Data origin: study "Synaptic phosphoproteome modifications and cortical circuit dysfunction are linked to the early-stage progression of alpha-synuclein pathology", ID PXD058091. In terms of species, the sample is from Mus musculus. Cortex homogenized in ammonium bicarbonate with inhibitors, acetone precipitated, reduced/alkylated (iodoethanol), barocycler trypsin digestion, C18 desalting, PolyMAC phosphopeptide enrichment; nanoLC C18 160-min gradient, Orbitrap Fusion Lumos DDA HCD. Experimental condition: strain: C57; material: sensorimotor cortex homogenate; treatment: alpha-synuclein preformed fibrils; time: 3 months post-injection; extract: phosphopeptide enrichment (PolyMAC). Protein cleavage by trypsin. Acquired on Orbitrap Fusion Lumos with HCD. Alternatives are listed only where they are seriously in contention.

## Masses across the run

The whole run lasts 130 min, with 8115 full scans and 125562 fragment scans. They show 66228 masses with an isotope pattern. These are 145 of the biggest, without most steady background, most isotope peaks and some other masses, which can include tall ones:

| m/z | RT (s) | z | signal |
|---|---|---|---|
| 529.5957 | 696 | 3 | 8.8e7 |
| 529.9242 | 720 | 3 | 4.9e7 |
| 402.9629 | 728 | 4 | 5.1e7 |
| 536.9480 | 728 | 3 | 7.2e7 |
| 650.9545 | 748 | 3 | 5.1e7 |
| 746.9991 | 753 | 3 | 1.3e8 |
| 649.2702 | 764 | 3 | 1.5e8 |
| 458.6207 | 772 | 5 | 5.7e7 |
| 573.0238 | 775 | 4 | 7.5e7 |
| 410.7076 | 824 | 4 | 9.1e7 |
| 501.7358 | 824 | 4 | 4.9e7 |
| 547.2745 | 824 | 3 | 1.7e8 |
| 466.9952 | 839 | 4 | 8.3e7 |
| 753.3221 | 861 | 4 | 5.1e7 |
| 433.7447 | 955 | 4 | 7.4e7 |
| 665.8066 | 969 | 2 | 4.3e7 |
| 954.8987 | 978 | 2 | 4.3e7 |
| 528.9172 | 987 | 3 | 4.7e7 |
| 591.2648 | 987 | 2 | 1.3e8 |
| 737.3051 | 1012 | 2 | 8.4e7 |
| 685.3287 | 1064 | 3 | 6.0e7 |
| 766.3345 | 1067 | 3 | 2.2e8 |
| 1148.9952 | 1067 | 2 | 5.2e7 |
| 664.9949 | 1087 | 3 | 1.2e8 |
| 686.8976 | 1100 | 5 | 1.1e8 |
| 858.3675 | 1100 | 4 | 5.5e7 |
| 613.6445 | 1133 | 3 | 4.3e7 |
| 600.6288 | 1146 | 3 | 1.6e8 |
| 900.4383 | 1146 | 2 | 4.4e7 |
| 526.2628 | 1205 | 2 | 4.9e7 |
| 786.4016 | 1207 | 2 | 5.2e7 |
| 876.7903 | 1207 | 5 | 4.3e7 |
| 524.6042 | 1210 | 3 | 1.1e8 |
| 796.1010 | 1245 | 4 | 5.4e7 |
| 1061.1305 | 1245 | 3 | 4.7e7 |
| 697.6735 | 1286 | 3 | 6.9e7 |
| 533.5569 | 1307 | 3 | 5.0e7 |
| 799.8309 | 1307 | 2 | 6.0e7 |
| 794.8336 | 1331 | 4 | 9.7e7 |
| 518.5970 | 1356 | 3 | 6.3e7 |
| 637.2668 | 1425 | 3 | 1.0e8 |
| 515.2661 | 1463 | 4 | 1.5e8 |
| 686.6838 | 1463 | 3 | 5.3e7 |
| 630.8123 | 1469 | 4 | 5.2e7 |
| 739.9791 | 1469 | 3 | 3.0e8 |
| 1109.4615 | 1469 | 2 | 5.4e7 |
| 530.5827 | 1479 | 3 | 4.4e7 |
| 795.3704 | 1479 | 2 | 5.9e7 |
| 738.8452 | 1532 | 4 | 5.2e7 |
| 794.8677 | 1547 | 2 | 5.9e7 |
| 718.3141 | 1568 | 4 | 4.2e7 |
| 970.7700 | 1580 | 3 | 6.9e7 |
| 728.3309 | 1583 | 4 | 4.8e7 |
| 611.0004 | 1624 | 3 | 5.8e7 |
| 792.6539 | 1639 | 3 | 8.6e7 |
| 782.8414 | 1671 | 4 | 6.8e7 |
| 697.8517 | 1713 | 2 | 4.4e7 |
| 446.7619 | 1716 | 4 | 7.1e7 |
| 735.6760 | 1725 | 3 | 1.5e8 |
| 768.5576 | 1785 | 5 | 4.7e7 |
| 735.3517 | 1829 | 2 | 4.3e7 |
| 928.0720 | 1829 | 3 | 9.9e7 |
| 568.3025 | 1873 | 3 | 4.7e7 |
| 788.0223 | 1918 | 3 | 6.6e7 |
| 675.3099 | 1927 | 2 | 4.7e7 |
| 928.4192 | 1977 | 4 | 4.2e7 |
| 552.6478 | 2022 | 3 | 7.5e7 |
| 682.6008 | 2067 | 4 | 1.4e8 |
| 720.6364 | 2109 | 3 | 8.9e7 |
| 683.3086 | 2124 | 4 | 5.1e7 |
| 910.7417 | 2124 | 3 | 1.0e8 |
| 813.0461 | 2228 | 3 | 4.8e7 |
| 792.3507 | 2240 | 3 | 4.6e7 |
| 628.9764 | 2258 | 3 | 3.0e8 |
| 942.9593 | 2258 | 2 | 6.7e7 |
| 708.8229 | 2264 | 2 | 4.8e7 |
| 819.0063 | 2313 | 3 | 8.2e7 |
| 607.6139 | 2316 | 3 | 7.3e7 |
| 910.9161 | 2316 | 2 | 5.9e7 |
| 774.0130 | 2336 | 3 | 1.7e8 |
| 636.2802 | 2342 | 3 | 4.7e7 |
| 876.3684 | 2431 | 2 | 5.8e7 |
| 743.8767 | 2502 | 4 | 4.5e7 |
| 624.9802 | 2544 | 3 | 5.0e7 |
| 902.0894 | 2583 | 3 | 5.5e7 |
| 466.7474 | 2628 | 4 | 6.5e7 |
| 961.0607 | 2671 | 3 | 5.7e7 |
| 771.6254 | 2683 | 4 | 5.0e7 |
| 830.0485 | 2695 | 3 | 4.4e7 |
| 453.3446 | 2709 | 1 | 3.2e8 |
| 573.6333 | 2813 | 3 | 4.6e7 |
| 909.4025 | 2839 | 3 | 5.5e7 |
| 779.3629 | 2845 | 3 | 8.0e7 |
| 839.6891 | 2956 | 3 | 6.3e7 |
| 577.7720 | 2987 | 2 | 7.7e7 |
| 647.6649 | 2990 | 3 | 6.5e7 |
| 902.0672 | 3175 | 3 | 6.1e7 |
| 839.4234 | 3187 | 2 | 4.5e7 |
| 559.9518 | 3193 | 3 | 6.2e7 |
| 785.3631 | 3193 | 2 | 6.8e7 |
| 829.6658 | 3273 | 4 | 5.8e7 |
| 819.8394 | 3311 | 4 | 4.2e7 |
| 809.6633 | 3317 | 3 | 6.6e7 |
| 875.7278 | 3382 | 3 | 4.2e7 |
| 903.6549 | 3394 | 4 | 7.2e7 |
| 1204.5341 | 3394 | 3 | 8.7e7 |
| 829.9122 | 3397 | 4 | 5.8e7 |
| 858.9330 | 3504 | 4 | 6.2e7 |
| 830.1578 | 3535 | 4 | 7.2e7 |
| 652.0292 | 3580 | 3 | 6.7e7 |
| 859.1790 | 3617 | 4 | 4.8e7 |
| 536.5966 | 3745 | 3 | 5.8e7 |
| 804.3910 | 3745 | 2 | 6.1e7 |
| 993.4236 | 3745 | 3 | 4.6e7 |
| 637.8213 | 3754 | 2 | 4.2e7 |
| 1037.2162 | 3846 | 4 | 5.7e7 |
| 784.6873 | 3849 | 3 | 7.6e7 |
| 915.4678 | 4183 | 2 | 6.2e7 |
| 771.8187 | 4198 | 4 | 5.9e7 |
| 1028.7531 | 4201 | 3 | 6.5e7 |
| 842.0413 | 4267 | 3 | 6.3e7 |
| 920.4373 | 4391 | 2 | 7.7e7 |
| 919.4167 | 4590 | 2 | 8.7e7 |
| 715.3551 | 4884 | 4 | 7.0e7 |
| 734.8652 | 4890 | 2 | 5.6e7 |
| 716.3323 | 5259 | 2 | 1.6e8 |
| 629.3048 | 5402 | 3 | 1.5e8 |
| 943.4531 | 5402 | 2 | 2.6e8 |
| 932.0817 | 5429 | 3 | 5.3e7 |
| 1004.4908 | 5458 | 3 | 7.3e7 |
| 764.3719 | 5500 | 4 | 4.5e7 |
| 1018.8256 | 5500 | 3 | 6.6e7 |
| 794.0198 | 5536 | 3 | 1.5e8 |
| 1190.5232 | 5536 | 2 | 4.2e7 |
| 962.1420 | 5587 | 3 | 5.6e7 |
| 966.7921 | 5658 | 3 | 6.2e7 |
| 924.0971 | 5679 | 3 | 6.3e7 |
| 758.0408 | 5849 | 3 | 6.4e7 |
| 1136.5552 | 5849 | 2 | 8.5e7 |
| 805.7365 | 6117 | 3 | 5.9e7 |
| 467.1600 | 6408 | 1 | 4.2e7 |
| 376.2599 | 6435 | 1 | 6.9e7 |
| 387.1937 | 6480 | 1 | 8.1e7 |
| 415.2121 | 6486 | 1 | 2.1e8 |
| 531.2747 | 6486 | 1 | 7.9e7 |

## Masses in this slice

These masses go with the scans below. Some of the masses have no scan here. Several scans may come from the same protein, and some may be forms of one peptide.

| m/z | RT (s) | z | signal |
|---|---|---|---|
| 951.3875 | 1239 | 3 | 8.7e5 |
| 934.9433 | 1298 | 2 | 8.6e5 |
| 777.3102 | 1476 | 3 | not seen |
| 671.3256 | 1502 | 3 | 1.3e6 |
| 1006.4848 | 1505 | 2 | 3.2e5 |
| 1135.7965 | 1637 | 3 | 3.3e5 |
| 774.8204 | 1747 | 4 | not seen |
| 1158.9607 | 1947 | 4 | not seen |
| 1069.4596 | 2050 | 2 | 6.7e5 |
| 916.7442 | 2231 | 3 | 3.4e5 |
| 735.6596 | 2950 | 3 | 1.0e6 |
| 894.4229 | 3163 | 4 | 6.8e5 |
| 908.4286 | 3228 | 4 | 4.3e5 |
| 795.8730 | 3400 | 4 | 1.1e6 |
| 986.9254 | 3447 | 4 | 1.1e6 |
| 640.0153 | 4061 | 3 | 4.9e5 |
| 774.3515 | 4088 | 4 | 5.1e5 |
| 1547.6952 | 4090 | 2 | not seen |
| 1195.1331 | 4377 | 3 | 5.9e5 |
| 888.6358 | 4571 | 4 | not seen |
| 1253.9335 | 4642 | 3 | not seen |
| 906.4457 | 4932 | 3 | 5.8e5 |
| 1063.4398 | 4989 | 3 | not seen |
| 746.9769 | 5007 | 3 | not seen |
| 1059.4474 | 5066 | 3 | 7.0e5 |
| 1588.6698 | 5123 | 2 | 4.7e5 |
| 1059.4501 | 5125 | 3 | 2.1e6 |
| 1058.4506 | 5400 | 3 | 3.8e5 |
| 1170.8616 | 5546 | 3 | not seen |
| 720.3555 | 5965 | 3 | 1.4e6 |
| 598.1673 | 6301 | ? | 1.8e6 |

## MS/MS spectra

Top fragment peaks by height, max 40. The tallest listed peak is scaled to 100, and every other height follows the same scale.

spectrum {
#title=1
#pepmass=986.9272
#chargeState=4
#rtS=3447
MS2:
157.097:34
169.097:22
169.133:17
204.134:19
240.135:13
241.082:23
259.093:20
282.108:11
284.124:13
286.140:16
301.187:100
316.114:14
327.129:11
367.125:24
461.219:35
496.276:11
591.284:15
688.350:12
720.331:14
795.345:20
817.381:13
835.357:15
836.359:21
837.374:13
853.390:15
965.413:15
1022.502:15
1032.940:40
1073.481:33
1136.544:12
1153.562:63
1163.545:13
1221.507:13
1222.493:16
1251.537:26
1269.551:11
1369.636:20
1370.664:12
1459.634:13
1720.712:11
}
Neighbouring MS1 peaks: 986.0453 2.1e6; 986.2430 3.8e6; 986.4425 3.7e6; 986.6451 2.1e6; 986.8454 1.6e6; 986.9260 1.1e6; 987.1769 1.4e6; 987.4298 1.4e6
Likeliest peptide: GVEEGSAPAGC[+57.0215]GFRPASSENEEMKTDPGS[+79.9663]IENLC[+57.0215]PGK (prob. 90%)
Fragment annotation:
mz,ion
157.10,b2
169.10,int(AP)
204.13,y2
240.14,int(APA)
241.08,int(EE-H2O)
259.09,int(EE)
286.14,b3
301.19,y3
316.11,int(EEG)
461.22,y4
688.35,y6
817.38,y7
837.37,b10-H2O
1153.56,y11-H3PO4
1251.54,y11
1369.64,y13-H3PO4

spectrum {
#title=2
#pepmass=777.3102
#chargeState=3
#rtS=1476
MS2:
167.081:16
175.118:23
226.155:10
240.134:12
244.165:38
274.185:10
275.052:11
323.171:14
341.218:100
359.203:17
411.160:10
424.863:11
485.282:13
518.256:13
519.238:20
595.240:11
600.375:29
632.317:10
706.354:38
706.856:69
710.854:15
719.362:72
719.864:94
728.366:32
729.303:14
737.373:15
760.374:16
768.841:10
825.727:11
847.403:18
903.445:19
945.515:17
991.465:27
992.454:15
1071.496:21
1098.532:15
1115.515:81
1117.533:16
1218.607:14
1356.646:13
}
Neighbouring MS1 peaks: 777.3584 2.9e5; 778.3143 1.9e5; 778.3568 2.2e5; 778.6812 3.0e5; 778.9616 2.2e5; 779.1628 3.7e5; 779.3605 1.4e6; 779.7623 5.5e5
Likeliest peptide: ASGSGSC[+57.0215]NAPGS[+79.9663]PEGSSQLC[+57.0215]SPR (prob. 70%) / ASGS[+79.9663]GSC[+57.0215]NAPGSPEGSSQLC[+57.0215]SPR (prob. 5%) / AS[+79.9663]GSGSC[+57.0215]NAPGSPEGSSQLC[+57.0215]SPR (prob. 5%) / ASGSGS[+79.9663]C[+57.0215]NAPGSPEGSSQLC[+57.0215]SPR (prob. 5%)
Fragment annotation (best match):
mz,ion
175.12,y1
359.20,y3
519.24,y4
632.32,y5
760.37,y6
847.40,y7
991.47,y9

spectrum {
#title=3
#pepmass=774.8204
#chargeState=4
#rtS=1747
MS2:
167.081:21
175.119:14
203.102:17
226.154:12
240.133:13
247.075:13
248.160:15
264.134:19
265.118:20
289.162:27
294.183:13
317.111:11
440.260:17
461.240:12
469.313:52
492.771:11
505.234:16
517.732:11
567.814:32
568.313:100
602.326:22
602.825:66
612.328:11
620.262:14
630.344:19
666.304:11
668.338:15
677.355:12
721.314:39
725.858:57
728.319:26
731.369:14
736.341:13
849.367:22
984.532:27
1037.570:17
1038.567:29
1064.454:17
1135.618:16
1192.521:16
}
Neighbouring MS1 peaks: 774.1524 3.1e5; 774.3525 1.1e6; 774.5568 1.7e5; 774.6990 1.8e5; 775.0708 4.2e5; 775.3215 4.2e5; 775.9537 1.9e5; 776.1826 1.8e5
Likeliest peptide: EYVS[+79.9663]NDATQSDDEEKLQSQQTDTDGGR (prob. 35%) / EYVSNDATQS[+79.9663]DDEEKLQSQQTDTDGGR (prob. 20%) / EY[+79.9663]VSNDATQSDDEEKLQSQQTDTDGGR (prob. 20%) / EYVSNDAT[+79.9663]QSDDEEKLQSQQTDTDGGR (prob. 10%)
Fragment annotation (best match):
mz,ion
175.12,y1
265.12,a2
289.16,y3
505.23,y5
620.26,y6
721.31,y7
849.37,y8
1064.45,y10
1192.52,y11

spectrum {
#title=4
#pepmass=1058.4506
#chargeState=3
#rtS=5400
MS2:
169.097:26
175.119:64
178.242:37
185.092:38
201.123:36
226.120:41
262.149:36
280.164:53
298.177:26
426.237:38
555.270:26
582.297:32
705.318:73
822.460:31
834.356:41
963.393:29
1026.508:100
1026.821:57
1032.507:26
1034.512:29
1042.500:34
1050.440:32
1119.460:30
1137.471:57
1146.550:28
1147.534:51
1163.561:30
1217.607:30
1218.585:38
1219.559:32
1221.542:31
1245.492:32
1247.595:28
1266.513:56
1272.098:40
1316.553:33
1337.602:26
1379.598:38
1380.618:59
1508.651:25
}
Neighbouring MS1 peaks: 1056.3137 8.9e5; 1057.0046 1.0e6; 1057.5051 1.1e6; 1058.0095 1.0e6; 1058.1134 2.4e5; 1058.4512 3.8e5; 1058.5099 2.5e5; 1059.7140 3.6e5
Likeliest peptide: [+42.0106]-MLPS[+79.9663]LQESLDGDEKELESSEEGGSAEER (prob. 45%) / [+42.0106]-MLPSLQES[+79.9663]LDGDEKELESSEEGGSAEER (prob. 45%)
Fragment annotation (best match):
mz,ion
175.12,y1
705.32,y7
834.36,y8
963.39,y9
1050.44,y10
1119.46,y11-H2O
1137.47,y11
1266.51,y12
1379.60,y13
1508.65,y14

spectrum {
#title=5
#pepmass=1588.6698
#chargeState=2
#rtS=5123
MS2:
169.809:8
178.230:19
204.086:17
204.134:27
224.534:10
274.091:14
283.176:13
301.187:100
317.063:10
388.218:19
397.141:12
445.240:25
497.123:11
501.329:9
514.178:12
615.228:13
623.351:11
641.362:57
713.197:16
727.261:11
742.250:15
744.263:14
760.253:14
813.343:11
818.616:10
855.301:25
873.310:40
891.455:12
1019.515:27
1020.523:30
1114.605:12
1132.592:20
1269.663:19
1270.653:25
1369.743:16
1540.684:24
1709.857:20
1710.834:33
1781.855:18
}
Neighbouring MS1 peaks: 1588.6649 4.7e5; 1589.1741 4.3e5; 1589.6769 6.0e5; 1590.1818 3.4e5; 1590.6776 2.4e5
Likeliest peptide: [+42.0106]-ASES[+79.9663]DTEEFYDAPEDVHLGTGYPVGSPGK (prob. 45%) / [+42.0106]-AS[+79.9663]ESDTEEFYDAPEDVHLGTGYPVGSPGK (prob. 35%) / [+42.0106]-ASESDT[+79.9663]EEFYDAPEDVHLGTGYPVGSPGK (prob. 15%)
Fragment annotation (best match):
mz,ion
204.13,y2
283.18,y3-H2O
301.19,y3
388.22,y4
445.24,y5
497.12,b4
514.18,b5-H3PO4
615.23,b6-H3PO4
623.35,y7-H2O
641.36,y7
713.20,b6
744.26,b7-H3PO4
873.31,b8-H3PO4
1019.52,y11
1020.52,y11 13C
1114.61,y12-H2O
1132.59,y12
1269.66,y13
1709.86,y17

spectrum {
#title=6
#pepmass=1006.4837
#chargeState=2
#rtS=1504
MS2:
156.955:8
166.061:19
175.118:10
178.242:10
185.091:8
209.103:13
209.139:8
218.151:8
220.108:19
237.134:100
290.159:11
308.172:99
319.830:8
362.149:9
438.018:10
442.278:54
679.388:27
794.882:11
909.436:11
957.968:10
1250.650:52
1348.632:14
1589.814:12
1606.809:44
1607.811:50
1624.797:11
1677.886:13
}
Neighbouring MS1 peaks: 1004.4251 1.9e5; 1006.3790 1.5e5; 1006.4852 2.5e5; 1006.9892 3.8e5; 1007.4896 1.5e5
Likeliest peptide: VHAPSATPSTSAQPAS[+79.9663]PVAR (prob. 90%)
Fragment annotation:
mz,ion
175.12,y1
185.09,int(PS)
209.10,int(HA)
209.14,a2
237.13,b2
290.16,b3-H2O
308.17,b3
442.28,y4
679.39,y7-H3PO4
1250.65,y13-H3PO4
1348.63,y13
1606.81,y17-H3PO4
1607.81,y17-H3PO4 13C

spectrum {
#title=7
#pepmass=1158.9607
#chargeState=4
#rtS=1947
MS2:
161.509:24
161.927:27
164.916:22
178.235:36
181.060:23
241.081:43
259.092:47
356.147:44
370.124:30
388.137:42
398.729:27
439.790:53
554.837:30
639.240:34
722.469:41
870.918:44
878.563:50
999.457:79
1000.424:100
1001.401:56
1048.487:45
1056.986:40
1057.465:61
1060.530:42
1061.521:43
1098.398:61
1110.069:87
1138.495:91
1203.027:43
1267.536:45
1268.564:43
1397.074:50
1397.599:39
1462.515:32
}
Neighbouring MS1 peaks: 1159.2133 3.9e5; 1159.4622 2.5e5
Likeliest peptide: S[+79.9663]AAGSEKEEEPEEEEEEEEEYDEEEEEEDDDRPPKKPR isolated at M+1 (prob. 35%) / SAAGS[+79.9663]EKEEEPEEEEEEEEEYDEEEEEEDDDRPPKKPR isolated at M+1 (prob. 25%) / other (prob. 40%)
Fragment annotation (best match):
mz,ion
241.08,int(EE-H2O)
259.09,int(EE)
356.15,int(EEP)
370.12,int(EEE-H2O)
388.14,int(EEE)
439.79,y7++
722.47,y6
878.56,y7
999.46,y16++
1000.42,b10-H3PO4
1056.99,y17++
1098.40,b10
1138.50,y18++
1203.03,y19++
1267.54,y20++

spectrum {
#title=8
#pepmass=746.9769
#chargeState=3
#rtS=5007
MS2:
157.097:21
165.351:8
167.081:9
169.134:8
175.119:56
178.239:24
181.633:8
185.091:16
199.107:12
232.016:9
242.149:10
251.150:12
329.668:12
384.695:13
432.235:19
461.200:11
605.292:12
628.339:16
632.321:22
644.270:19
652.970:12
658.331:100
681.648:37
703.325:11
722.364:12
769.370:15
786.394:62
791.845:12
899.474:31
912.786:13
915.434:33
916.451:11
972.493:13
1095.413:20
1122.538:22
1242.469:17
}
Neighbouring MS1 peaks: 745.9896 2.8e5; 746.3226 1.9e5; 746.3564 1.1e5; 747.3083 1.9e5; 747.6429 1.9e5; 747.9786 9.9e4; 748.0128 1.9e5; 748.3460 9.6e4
Likeliest peptide: LS[+79.9663]DC[+57.0215]SDYSGQFLQPEAWR (prob. 30%) / LSDC[+57.0215]SDYS[+79.9663]GQFLQPEAWR (prob. 30%) / LSDC[+57.0215]S[+79.9663]DYSGQFLQPEAWR (prob. 25%) / other (prob. 15%)
Fragment annotation (best match):
mz,ion
175.12,y1
242.15,int(LQ)
329.67,y5++
384.70,y6-H2O++
432.24,y3
658.33,y5
769.37,y6-NH3
786.39,y6
899.47,y7
1095.41,b10-H3PO4
1242.47,b11-H3PO4

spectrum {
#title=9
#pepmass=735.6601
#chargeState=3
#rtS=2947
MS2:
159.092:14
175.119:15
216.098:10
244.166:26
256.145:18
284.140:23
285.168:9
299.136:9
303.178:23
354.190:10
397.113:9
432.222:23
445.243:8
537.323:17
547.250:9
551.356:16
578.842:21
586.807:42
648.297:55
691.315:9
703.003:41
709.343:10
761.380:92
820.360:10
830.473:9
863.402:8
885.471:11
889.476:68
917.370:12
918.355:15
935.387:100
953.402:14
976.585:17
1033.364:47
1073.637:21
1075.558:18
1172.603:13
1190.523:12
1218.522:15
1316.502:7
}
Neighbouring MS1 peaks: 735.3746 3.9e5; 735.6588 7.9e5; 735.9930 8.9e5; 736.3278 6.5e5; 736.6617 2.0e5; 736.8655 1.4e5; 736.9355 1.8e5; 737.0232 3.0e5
Likeliest peptide: RQS[+79.9663]SSYEDPWKITDEQR (prob. 50%) / RQSS[+79.9663]SYEDPWKITDEQR (prob. 25%) / RQSSS[+79.9663]YEDPWKITDEQR (prob. 20%)
Fragment annotation (best match):
mz,ion
159.09,immonium W
175.12,y1
256.15,int(PW-CO)
284.14,int(PW)
285.17,b2
303.18,y2
354.19,b3-H3PO4
432.22,y3
445.24,y7++
547.25,y4
586.81,y9++
648.30,y5
691.32,b6-H3PO4
703.00,p-H3PO4+++
761.38,y6
820.36,b7-H3PO4
889.48,y7
935.39,b8-H3PO4
1033.36,b8
1075.56,y8
1172.60,y9
1218.52,b10-H3PO4
1316.50,b10

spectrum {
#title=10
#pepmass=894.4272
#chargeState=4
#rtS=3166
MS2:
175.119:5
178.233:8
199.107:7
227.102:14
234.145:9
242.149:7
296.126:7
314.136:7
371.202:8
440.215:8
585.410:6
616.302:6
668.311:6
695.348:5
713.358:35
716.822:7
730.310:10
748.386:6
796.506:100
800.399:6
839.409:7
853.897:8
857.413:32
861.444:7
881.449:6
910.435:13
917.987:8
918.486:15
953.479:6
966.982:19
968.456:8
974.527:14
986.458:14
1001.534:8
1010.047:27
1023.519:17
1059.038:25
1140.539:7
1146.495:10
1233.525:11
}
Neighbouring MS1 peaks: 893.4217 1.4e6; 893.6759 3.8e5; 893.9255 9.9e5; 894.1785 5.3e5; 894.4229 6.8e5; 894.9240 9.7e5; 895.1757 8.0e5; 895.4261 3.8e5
Likeliest peptide: LQES[+79.9663]PKLSQANGTRDIILAPESC[+57.0215]EGSPSSAHSK (prob. 80%) / LQESPKLS[+79.9663]QANGTRDIILAPESC[+57.0215]EGSPSSAHSK (prob. 5%) / other (prob. 15%)
Fragment annotation (best match):
mz,ion
234.15,y2
242.15,b2
296.13,int(PES-H2O)
314.14,int(PES)
371.20,y3
440.22,b4-H3PO4
616.30,y6
695.35,y7-H2O
713.36,y7
730.31,y14++
800.40,y8
839.41,y9-H2O
857.41,y9
968.46,y10-H2O
986.46,y10
1146.50,y11
1233.53,y12

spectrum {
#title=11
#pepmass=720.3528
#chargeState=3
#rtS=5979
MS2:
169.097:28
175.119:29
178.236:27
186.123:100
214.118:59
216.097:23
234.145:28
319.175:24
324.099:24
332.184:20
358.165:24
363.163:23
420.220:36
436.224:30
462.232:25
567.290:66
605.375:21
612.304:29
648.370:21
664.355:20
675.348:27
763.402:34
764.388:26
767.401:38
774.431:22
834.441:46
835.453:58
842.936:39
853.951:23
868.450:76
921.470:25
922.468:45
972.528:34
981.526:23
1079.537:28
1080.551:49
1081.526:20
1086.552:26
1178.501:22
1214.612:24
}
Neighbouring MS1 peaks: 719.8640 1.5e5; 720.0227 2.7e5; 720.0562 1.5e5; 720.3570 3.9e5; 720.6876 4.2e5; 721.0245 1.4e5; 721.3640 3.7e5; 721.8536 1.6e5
Likeliest peptide: SRTPTS[+79.9663]PLEELTSLFTSGR (prob. 40%) / SRT[+79.9663]PTSPLEELTSLFTSGR (prob. 30%) / S[+79.9663]RTPTSPLEELTSLFTSGR (prob. 10%) / SRTPT[+79.9663]SPLEELTSLFTSGR (prob. 10%)
Fragment annotation (best match):
mz,ion
175.12,y1
319.18,y3
420.22,y4
567.29,y5
612.30,b6-H3PO4
767.40,y7
868.45,y8
981.53,y9
1080.55,b10-H3PO4
1178.50,b10
Probable co-eluting peptide: NVVSQFVSSMSASADVLAMSK [z=3] - b2 214.12, y2 234.15, y4 436.22, y6 648.37, b6 675.35, y7 763.40, y8 834.44, y9 921.47, y11 1079.54

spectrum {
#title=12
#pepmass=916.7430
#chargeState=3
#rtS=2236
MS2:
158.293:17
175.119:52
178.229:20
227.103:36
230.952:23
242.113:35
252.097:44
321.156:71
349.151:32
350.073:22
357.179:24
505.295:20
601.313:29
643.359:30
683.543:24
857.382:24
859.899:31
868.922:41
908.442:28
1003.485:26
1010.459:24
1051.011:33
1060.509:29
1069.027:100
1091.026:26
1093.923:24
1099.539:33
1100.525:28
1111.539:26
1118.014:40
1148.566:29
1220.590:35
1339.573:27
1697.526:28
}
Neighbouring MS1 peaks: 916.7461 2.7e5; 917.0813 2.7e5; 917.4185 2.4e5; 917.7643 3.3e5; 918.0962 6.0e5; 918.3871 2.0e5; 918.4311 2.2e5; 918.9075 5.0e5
Likeliest peptide: none found

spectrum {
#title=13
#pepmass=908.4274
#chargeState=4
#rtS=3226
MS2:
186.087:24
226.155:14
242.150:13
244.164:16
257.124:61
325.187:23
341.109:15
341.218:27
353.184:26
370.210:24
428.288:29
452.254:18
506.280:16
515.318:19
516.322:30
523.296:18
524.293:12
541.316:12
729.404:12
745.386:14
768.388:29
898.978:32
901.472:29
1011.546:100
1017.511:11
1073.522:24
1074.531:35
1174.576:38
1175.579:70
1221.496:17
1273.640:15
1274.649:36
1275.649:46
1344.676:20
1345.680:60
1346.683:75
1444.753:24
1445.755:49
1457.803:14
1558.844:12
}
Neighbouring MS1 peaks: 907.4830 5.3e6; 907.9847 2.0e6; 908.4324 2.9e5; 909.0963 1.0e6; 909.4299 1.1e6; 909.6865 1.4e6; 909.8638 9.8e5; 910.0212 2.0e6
Likeliest peptide: GAVIRQNS[+79.9663]DPTSEGPGPSPNPPSWVRPDNEAPPK (prob. 25%) / GAVIRQNSDPTSEGPGPS[+79.9663]PNPPSWVRPDNEAPPK (prob. 20%) / GAVIRQNSDPTSEGPGPSPNPPS[+79.9663]WVRPDNEAPPK (prob. 5%) / GAVIRQNSDPTS[+79.9663]EGPGPSPNPPSWVRPDNEAPPK (prob. 5%) / other (prob. 45%)
Fragment annotation (best match):
mz,ion
226.16,y2-H2O
244.16,y2
341.22,b4
370.21,b7++
523.30,y5-H2O

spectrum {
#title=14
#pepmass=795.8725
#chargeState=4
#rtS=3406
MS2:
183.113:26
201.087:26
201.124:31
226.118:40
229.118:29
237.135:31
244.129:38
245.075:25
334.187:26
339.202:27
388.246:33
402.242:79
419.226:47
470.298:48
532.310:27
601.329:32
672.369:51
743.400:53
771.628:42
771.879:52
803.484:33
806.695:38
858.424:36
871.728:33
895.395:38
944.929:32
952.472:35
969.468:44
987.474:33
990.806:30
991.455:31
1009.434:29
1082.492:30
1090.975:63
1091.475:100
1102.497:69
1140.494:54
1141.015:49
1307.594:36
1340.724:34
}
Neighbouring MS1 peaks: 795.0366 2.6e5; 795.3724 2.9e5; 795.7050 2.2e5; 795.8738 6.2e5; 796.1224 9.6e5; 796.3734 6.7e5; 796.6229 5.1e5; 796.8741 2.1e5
Likeliest peptide: LDKLPVHVYEVDEEADKDEDAAS[+79.9663]LGSQK (prob. 99%)
Fragment annotation:
mz,ion
201.09,int(EA)
201.12,a2
229.12,b2
237.14,int(VH)
244.13,int(DK)
245.08,int(DE)
334.19,int(PVH)
339.20,b3-H2O
402.24,b7++
419.23,y4
470.30,b4
532.31,y5
601.33,y6-H3PO4
672.37,y7-H3PO4
743.40,y8-H3PO4
803.48,b7
895.40,y17-H3PO4++
944.93,y18-H3PO4++
987.47,y10-H3PO4
1090.98,y20-H3PO4++
1091.48,y20-H3PO4++ 13C
1102.50,y11-H3PO4

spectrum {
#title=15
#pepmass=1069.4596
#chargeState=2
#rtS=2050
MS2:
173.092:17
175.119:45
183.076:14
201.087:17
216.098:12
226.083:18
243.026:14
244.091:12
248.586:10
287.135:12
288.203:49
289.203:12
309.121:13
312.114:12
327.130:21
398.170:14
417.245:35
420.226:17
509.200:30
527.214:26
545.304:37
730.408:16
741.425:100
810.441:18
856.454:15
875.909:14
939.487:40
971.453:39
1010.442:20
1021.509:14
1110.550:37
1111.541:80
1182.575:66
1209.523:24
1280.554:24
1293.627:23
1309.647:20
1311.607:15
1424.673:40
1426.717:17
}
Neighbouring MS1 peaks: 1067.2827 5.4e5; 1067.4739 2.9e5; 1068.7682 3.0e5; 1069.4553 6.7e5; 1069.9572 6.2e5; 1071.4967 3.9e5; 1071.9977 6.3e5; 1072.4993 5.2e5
Likeliest peptide: EAENTANQAGNES[+79.9663]PVQELR isolated at M+1 (prob. 95%)
Fragment annotation:
mz,ion
173.09,a2
175.12,y1
183.08,b2-H2O
201.09,b2
216.10,int(NT)
226.08,int(EN-H2O)
244.09,int(EN)
287.14,int(NTA)
288.20,y2
417.25,y3
527.21,b5-H2O
545.30,y4
741.43,y6
810.44,y7-H3PO4
939.49,y8-H3PO4
1110.55,y10-H3PO4
1309.65,y12-H3PO4

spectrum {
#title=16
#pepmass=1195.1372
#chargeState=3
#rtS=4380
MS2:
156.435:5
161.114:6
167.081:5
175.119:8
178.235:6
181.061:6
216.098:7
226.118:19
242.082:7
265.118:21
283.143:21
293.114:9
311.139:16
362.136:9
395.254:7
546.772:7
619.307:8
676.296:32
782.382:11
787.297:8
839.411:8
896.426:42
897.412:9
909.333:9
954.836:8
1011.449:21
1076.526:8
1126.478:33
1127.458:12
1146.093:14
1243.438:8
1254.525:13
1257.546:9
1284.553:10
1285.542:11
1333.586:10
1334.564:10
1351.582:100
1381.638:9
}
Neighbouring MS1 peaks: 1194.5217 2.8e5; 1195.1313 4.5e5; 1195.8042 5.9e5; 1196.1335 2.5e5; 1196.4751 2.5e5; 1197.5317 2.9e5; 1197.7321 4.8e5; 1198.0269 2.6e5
Likeliest peptide: FYYS[+79.9663]EEDHGDGC[+57.0215]SYTDLLPQDDGGGGGYSSVR (prob. 35%) / FYYSEEDHGDGC[+57.0215]S[+79.9663]YTDLLPQDDGGGGGYSSVR (prob. 30%) / FYYSEEDHGDGC[+57.0215]SYT[+79.9663]DLLPQDDGGGGGYSSVR (prob. 15%) / other (prob. 20%)
Fragment annotation (best match):
mz,ion
175.12,y1
226.12,int(PQ)
265.12,int(YT)
283.14,a2
311.14,b2
676.30,y14++
782.38,y8
839.41,y9
896.43,y10
897.41,y18++
954.84,b16-H3PO4++
1011.45,y11
1126.48,y12
1254.53,y13
1285.54,y25++
1333.59,y14-H2O
1334.56,y14-NH3
1351.58,y14

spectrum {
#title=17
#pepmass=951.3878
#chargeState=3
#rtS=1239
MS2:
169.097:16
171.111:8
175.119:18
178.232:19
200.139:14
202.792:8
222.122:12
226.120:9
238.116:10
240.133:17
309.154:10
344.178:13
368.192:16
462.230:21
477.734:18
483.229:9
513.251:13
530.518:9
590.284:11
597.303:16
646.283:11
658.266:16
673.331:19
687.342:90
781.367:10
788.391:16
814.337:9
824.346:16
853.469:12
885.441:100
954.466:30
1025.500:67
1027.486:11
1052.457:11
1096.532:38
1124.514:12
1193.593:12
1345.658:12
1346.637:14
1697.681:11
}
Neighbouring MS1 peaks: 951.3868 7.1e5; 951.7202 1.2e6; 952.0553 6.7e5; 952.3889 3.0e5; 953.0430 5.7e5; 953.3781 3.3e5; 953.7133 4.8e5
Likeliest peptide: no confident match

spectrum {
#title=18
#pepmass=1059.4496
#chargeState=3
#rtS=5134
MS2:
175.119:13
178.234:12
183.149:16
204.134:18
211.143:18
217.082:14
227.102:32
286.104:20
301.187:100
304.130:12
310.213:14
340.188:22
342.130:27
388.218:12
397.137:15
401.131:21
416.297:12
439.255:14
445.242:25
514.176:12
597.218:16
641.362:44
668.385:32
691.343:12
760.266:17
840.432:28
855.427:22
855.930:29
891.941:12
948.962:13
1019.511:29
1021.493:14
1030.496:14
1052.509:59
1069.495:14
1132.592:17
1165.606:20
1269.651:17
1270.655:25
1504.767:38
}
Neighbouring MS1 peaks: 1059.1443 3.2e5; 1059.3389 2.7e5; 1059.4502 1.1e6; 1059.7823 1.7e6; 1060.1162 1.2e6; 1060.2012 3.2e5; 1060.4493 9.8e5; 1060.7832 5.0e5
Likeliest peptide: [+42.0106]-ASES[+79.9663]DTEEFYDAPEDVHLGTGYPVGSPGK (prob. 55%) / [+42.0106]-AS[+79.9663]ESDTEEFYDAPEDVHLGTGYPVGSPGK (prob. 15%) / [+42.0106]-ASESDTEEFY[+79.9663]DAPEDVHLGTGYPVGSPGK (prob. 10%) / [+42.0106]-ASESDT[+79.9663]EEFYDAPEDVHLGTGYPVGSPGK (prob. 5%)
Fragment annotation (best match):
mz,ion
204.13,y2
301.19,y3
342.13,int(PED)
388.22,y4
445.24,y5
514.18,b5-H3PO4
641.36,y7
691.34,int(PEDVHL)
855.43,y17++
855.93,y17++ 13C
1019.51,y11
1021.49,y20-NH3++
1132.59,y12
1269.65,y13
1270.66,y13 13C

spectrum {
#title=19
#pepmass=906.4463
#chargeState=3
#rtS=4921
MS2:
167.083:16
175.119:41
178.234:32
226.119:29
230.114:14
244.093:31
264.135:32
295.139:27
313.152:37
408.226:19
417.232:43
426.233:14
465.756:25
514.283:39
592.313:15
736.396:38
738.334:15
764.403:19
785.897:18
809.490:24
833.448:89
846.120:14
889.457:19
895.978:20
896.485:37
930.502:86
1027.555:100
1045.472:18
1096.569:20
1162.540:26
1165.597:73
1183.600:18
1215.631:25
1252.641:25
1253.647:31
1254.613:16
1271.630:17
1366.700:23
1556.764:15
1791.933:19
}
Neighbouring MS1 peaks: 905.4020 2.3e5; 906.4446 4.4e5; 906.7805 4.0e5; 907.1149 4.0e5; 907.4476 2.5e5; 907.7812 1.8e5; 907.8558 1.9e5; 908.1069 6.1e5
Likeliest peptide: DQTGALGPAPGASILSSS[+79.9663]PPPPSTLYR (prob. 75%) / DQTGALGPAPGASILSS[+79.9663]SPPPPSTLYR (prob. 5%) / other (prob. 20%)
Fragment annotation (best match):
mz,ion
175.12,y1
226.12,int(GPA)
230.11,int(QT)
244.09,b2
313.15,int(PGAS)
408.23,y7-H2O++
417.23,y7++
426.23,int(PGASI)
465.76,y8++
514.28,y9++
592.31,y11-H3PO4++
736.40,y6
833.45,y7
930.50,y8
1027.56,y9
1096.57,y10-H3PO4
1183.60,y11-H3PO4
1252.64,y26-H3PO4++

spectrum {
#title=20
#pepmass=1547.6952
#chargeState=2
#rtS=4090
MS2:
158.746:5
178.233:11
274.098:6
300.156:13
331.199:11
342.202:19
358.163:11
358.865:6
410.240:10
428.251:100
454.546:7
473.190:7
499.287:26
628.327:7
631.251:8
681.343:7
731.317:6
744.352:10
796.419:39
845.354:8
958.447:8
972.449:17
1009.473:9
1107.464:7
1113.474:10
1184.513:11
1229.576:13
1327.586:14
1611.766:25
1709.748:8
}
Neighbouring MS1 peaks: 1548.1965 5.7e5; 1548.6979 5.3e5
Likeliest peptide: LIDLEDSADVGEQPGEVGYSGS[+79.9663]PAEAPPSK (prob. 70%) / LIDLEDSADVGEQPGEVGYS[+79.9663]GSPAEAPPSK (prob. 15%)
Fragment annotation (best match):
mz,ion
331.20,y3
342.20,b3
358.16,int(DLE)
410.24,y4-H2O
428.25,y4
473.19,int(DLED)
499.29,y5
628.33,y6
681.34,b6-H2O
796.42,y8
972.45,b9
1107.46,y11
1229.58,y13-H3PO4
1611.77,y17-H3PO4
1709.75,y17

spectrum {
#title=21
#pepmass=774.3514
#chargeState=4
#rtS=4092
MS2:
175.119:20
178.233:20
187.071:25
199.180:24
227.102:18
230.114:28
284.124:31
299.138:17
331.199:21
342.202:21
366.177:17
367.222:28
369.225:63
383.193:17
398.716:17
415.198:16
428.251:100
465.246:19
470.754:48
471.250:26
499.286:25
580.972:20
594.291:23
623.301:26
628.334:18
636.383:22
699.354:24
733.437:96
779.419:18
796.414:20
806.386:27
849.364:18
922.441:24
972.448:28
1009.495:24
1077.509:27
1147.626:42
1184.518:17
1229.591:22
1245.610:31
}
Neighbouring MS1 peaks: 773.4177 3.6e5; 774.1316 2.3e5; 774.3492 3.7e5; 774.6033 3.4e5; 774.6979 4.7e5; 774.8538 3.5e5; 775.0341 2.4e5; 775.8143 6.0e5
Likeliest peptide: LIDLEDSADVGEQPGEVGYSGS[+79.9663]PAEAPPSK (prob. 55%) / LIDLEDSADVGEQPGEVGYS[+79.9663]GSPAEAPPSK (prob. 35%)
Fragment annotation (best match):
mz,ion
199.18,a2
284.12,int(PGE)
331.20,y3
342.20,b3
383.19,int(PGEV)
398.72,y8++
428.25,y4
499.29,y5
628.33,y6
699.35,b6
796.41,y8
806.39,y17-H3PO4++
972.45,b9
1009.50,y11-H3PO4
1229.59,y13-H3PO4

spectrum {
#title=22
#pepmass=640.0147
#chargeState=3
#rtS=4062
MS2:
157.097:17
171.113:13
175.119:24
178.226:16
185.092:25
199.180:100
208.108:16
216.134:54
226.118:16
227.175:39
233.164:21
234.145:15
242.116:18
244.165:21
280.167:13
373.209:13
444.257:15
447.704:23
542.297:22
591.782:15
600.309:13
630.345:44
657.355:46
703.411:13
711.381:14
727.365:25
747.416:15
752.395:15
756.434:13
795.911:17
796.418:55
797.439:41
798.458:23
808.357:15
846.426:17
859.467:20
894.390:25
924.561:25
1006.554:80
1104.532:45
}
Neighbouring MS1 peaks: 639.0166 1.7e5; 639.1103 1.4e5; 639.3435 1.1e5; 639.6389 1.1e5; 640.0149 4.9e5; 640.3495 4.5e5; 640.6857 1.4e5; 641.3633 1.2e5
Likeliest peptide: LLTSALSKPLPS[+79.9663]PEGISK (prob. 90%)
Fragment annotation:
mz,ion
171.11,int(GI)
199.18,a2
216.13,y2-H2O
227.18,b2
234.15,y2
373.21,int(LTSA)
447.70,y8++
630.35,y6
703.41,y14-H3PO4++
752.40,y14++
795.91,y15++
796.42,y8-H3PO4
797.44,y16-H3PO4++
846.43,y16++
894.39,y8
1006.55,y10-H3PO4
1104.53,y10

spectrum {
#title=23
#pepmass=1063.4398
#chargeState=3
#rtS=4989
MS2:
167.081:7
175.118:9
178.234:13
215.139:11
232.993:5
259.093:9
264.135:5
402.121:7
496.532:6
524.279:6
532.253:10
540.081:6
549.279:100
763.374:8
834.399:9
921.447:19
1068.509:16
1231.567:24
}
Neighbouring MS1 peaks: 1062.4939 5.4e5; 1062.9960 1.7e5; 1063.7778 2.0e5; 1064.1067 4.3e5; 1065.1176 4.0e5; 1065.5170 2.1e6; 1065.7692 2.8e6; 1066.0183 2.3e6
Likeliest peptide: S[+79.9663]AVHYDEDSGSEEETLQYFSAVDPNYR (prob. 25%) / SAVHYDEDS[+79.9663]GSEEETLQYFSAVDPNYR (prob. 20%) / SAVHYDEDSGS[+79.9663]EEETLQYFSAVDPNYR (prob. 20%) / SAVHYDEDSGSEEET[+79.9663]LQYFSAVDPNYR (prob. 15%) / other (prob. 20%)
Fragment annotation (best match):
mz,ion
175.12,y1
215.14,int(TL)
259.09,int(EE)
532.25,y4-NH3
549.28,y4
763.37,y6
834.40,y7
921.45,y8
1068.51,y9
1231.57,y10

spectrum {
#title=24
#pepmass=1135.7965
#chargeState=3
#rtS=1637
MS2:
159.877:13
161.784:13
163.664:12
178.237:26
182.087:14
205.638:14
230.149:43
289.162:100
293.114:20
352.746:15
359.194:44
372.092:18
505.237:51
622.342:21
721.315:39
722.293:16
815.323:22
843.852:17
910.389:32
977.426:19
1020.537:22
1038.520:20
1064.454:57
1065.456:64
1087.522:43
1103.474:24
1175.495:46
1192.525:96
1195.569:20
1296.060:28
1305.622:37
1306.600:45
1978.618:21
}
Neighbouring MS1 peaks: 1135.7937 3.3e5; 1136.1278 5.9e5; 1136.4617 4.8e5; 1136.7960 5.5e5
Likeliest peptide: TKEYVS[+79.9663]NDATQS[+79.9663]DDEEKLQSQQTDTDGGR (prob. 40%) / TKEYVS[+79.9663]NDAT[+79.9663]QSDDEEKLQSQQTDTDGGR (prob. 25%) / TKEYVSNDAT[+79.9663]QS[+79.9663]DDEEKLQSQQTDTDGGR (prob. 10%) / TKEY[+79.9663]VS[+79.9663]NDATQSDDEEKLQSQQTDTDGGR (prob. 10%) / other (prob. 15%)
Fragment annotation (best match):
mz,ion
230.15,b2
289.16,y3
293.11,int(EY)
359.19,b3
505.24,y5
721.32,y7
977.43,y9
1064.45,y10
1065.46,y10 13C
1175.50,y11-NH3
1192.53,y11
1305.62,y12

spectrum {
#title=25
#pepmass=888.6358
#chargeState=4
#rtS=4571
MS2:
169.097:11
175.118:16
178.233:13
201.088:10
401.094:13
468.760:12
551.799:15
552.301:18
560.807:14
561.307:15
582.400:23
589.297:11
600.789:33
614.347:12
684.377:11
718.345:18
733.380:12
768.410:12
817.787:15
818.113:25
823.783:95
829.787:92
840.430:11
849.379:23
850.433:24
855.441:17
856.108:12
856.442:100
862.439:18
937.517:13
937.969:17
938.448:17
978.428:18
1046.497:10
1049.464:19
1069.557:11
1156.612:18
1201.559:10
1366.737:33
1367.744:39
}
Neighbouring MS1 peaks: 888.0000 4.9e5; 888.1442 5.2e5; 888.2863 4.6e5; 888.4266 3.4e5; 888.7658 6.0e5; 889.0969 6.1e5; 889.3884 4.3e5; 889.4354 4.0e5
Likeliest peptide: KLGGLLPAGGENGPEATDVS[+79.9663]DEDEAAEMEDEAVR (prob. 35%) / KLGGLLPAGGENGPEAT[+79.9663]DVSDEDEAAEMEDEAVR (prob. 20%) / other (prob. 45%)
Fragment annotation (best match):
mz,ion
175.12,y1
582.40,b6
589.30,y5
718.35,y6
849.38,y7
978.43,y8
1049.46,y9

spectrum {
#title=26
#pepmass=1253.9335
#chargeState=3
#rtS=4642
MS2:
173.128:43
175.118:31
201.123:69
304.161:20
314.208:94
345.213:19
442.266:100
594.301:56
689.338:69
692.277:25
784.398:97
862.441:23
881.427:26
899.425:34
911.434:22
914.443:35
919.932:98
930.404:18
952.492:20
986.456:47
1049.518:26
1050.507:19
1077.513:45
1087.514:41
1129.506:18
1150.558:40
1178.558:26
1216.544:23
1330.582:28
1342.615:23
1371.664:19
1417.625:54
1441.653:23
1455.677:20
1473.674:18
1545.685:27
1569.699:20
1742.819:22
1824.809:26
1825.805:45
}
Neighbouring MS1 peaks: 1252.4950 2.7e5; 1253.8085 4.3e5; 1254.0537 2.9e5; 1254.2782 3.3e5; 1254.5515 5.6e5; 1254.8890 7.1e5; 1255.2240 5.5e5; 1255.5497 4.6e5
Likeliest peptide: SLLLADSNGYTNLPDVVQPS[+79.9663]HSPTEN[+0.9840]SKGQSPPTK (prob. 45%) / SLLLADSNGYTNLPDVVQPS[+79.9663]HSPTENSKGQ[+0.9840]SPPTK (prob. 15%) / other (prob. 40%)
Fragment annotation (best match):
mz,ion
173.13,a2
201.12,b2
314.21,b3
345.21,y3
442.27,y4
881.43,y17-H3PO4++
930.40,y17++
1150.56,y22-H3PO4++
1371.66,y13
1473.67,y27++

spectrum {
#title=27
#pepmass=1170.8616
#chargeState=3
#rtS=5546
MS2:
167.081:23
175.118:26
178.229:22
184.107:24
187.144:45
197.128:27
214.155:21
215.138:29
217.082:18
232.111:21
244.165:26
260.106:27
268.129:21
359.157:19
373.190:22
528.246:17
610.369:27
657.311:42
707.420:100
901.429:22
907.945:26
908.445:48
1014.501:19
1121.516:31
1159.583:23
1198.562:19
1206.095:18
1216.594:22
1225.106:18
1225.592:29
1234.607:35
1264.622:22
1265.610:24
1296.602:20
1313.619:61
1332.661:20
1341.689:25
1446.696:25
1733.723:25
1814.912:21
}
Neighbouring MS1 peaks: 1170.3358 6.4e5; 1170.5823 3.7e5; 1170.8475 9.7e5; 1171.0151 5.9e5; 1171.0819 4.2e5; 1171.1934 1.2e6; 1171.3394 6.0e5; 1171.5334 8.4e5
Likeliest peptide: QM[+15.9949]LAPTS[+79.9663]PALM[+15.9949]NGGQSPPAFQDALHTAMQYPK (prob. 30%) / QM[+15.9949]LAPTSPALM[+15.9949]NGGQS[+79.9663]PPAFQDALHTAMQYPK (prob. 15%) / QM[+15.9949]LAPT[+79.9663]SPALM[+15.9949]NGGQSPPAFQDALHTAMQYPK (prob. 5%) / QMLAPT[+79.9663]SPALM[+15.9949]NGGQSPPAFQDALHTAM[+15.9949]QYPK (prob. 5%) / other (prob. 45%)
Fragment annotation (best match):
mz,ion
244.17,y2
907.95,y16++
908.45,y16++ 13C
1159.58,y10
1814.91,y16

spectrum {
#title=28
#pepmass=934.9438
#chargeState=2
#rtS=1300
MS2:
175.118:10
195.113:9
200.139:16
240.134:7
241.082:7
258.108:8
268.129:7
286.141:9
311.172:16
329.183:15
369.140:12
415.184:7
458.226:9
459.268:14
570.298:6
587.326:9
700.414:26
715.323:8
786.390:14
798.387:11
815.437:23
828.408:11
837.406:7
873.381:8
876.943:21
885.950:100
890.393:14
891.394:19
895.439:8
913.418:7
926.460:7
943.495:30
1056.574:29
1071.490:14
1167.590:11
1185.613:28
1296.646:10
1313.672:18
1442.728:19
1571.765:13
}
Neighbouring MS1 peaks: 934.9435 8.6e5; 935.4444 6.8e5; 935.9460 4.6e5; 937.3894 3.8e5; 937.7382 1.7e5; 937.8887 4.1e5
Likeliest peptide: AKEEQELQDIQSRS[+79.9663]K (prob. 65%) / AKEEQELQDIQS[+79.9663]RSK (prob. 30%)
Fragment annotation (best match):
mz,ion
200.14,b2
258.11,int(EQ)
311.17,b3-H2O
329.18,b3
458.23,b4
459.27,y4-H3PO4
587.33,y5-H3PO4
700.41,y6-H3PO4
715.32,b6
786.39,y13-H3PO4++
798.39,y6
815.44,y7-H3PO4
828.41,b7
885.95,p-H3PO4++
913.42,y7
943.50,y8-H3PO4
1056.57,y9-H3PO4
1071.49,b9
1185.61,y10-H3PO4
1313.67,y11-H3PO4
1442.73,y12-H3PO4
1571.77,y13-H3PO4

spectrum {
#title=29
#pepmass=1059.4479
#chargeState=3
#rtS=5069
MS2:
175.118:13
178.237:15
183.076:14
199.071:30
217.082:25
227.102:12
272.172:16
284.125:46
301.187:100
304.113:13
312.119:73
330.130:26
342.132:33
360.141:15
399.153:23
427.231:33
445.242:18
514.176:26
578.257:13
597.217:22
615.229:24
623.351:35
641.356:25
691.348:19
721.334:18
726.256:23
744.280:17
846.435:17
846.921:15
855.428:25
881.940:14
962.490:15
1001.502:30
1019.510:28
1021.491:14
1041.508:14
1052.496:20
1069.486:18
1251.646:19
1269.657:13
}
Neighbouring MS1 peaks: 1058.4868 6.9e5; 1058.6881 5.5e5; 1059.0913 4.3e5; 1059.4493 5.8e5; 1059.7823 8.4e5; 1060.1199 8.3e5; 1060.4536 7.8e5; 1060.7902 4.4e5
Likeliest peptide: [+42.0106]-AS[+79.9663]ESDTEEFYDAPEDVHLGTGYPVGSPGK (prob. 35%) / [+42.0106]-ASES[+79.9663]DTEEFYDAPEDVHLGTGYPVGSPGK (prob. 25%) / [+42.0106]-ASESDT[+79.9663]EEFYDAPEDVHLGTGYPVGSPGK (prob. 10%) / [+42.0106]-ASESDTEEFY[+79.9663]DAPEDVHLGTGYPVGSPGK (prob. 10%) / other (prob. 20%)
Fragment annotation (best match):
mz,ion
183.08,b2-H3PO4
199.07,int(ES-H2O)
217.08,int(ES)
227.10,int(PE)
284.13,int(DAP)
301.19,y3
304.11,int(SDT)
312.12,b3-H3PO4
342.13,int(PED)
360.14,int(TEE)
399.15,b4-H3PO4
427.23,y5-H2O
445.24,y5
514.18,b5-H3PO4
578.26,int(PEDVH)
615.23,b6-H3PO4
623.35,y7-H2O
641.36,y7
744.28,b7-H3PO4
846.44,y17-H2O++
846.92,y17-NH3++
855.43,y17++
881.94,y18-H2O++
962.49,y10
1001.50,y11-H2O
1019.51,y11
1021.49,y20-NH3++
1251.65,y13-H2O
1269.66,y13

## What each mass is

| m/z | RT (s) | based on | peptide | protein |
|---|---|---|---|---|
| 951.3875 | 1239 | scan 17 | unknown | - |
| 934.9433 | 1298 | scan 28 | AKEEQELQDIQSRS[+79.9663]K (site uncertain) | Gpm6b |
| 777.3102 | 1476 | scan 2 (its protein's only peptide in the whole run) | ASGSGSC[+57.0215]NAPGS[+79.9663]PEGSSQLC[+57.0215]SPR (site uncertain) | Bin2 (rests on one peptide) |
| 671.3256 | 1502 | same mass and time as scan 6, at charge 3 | VHAPSATPSTSAQPAS[+79.9663]PVAR | Sh2d3c |
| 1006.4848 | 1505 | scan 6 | VHAPSATPSTSAQPAS[+79.9663]PVAR | Sh2d3c |
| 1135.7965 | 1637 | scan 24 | TKEYVS[+79.9663]NDATQS[+79.9663]DDEEKLQSQQTDTDGGR (only a guess) | Wdr44, if the peptide is right |
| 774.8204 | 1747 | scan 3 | EYVS[+79.9663]NDATQSDDEEKLQSQQTDTDGGR (site uncertain) | Wdr44 |
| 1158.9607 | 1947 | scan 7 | S[+79.9663]AAGSEKEEEPEEEEEEEEEYDEEEEEEDDDRPPKKPR isolated at M+1 (only a guess) | Supt5h, if the peptide is right |
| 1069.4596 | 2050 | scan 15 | EAENTANQAGNES[+79.9663]PVQELR isolated at M+1 | Wdr44 |
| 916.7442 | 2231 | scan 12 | unknown | - |
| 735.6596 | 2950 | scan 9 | RQS[+79.9663]SSYEDPWKITDEQR (site uncertain) | Reps1 |
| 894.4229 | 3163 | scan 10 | LQES[+79.9663]PKLSQANGTRDIILAPESC[+57.0215]EGSPSSAHSK (site uncertain) | Llgl1 |
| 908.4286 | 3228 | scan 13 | GAVIRQNS[+79.9663]DPTSEGPGPSPNPPSWVRPDNEAPPK (only a guess) | Mink1, if the peptide is right |
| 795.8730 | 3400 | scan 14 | LDKLPVHVYEVDEEADKDEDAAS[+79.9663]LGSQK | Dock9 |
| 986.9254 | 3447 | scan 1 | GVEEGSAPAGC[+57.0215]GFRPASSENEEMKTDPGS[+79.9663]IENLC[+57.0215]PGK | Ppip5k1 |
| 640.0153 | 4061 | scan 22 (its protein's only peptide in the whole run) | LLTSALSKPLPS[+79.9663]PEGISK | Fam217b (rests on one peptide) |
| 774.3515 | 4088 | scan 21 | LIDLEDSADVGEQPGEVGYSGS[+79.9663]PAEAPPSK (site uncertain) | Reps1 |
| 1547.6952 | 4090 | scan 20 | LIDLEDSADVGEQPGEVGYSGS[+79.9663]PAEAPPSK (site uncertain) | Reps1 |
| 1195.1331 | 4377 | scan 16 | FYYS[+79.9663]EEDHGDGC[+57.0215]SYTDLLPQDDGGGGGYSSVR (only a guess) | Kcna4, if the peptide is right |
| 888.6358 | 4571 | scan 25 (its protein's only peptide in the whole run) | KLGGLLPAGGENGPEATDVS[+79.9663]DEDEAAEMEDEAVR (only a guess) | Plcd1, if the peptide is right (rests on one peptide) |
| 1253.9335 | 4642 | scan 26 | SLLLADSNGYTNLPDVVQPS[+79.9663]HSPTEN[+0.9840]SKGQSPPTK (only a guess) | Mink1, if the peptide is right |
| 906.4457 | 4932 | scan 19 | DQTGALGPAPGASILSSS[+79.9663]PPPPSTLYR (site uncertain) | Nyap2 |
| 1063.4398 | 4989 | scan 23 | S[+79.9663]AVHYDEDSGSEEETLQYFSAVDPNYR (site uncertain) | Atg2b |
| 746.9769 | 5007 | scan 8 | LS[+79.9663]DC[+57.0215]SDYSGQFLQPEAWR (site uncertain) | Cacng7 |
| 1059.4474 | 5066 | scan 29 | [+42.0106]-AS[+79.9663]ESDTEEFYDAPEDVHLGTGYPVGSPGK (only a guess) | Wdr44, if the peptide is right |
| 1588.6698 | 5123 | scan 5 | [+42.0106]-ASES[+79.9663]DTEEFYDAPEDVHLGTGYPVGSPGK (site uncertain) | Wdr44 |
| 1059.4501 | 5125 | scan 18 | [+42.0106]-ASES[+79.9663]DTEEFYDAPEDVHLGTGYPVGSPGK (site uncertain) | Wdr44 |
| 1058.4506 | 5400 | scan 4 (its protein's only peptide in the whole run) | [+42.0106]-MLPS[+79.9663]LQESLDGDEKELESSEEGGSAEER (site uncertain) | Protein Njmu-R1 (Q9CYI0) (rests on one peptide) |
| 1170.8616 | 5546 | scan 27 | QM[+15.9949]LAPTS[+79.9663]PALM[+15.9949]NGGQSPPAFQDALHTAMQYPK (only a guess) | Dock9, if the peptide is right |
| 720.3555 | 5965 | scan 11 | SRTPTS[+79.9663]PLEELTSLFTSGR (site uncertain) | Nyap2 |
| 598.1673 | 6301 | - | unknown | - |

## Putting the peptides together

- Scans 3, 5, 15 and 18: 3 peptides of WD repeat-containing protein 44 (Wdr44, Q6NVE8). These scans cover residues 2-30, 38-56 and 396-422 of its 915 residues. Scans 24 and 29 may belong here too.
- Scans 9, 20 and 21: 2 peptides of RalBP1-associated Eps domain-containing protein 1 (Reps1, O54916). These scans cover residues 270-286 and 371-400 of its 795 residues.
- Scans 11 and 19: 2 peptides of Neuronal tyrosine-phosphorylated phosphoinositide-3-kinase adapter 2 (Nyap2, Q8BM65). These scans cover residues 425-451 and 533-551 of its 682 residues.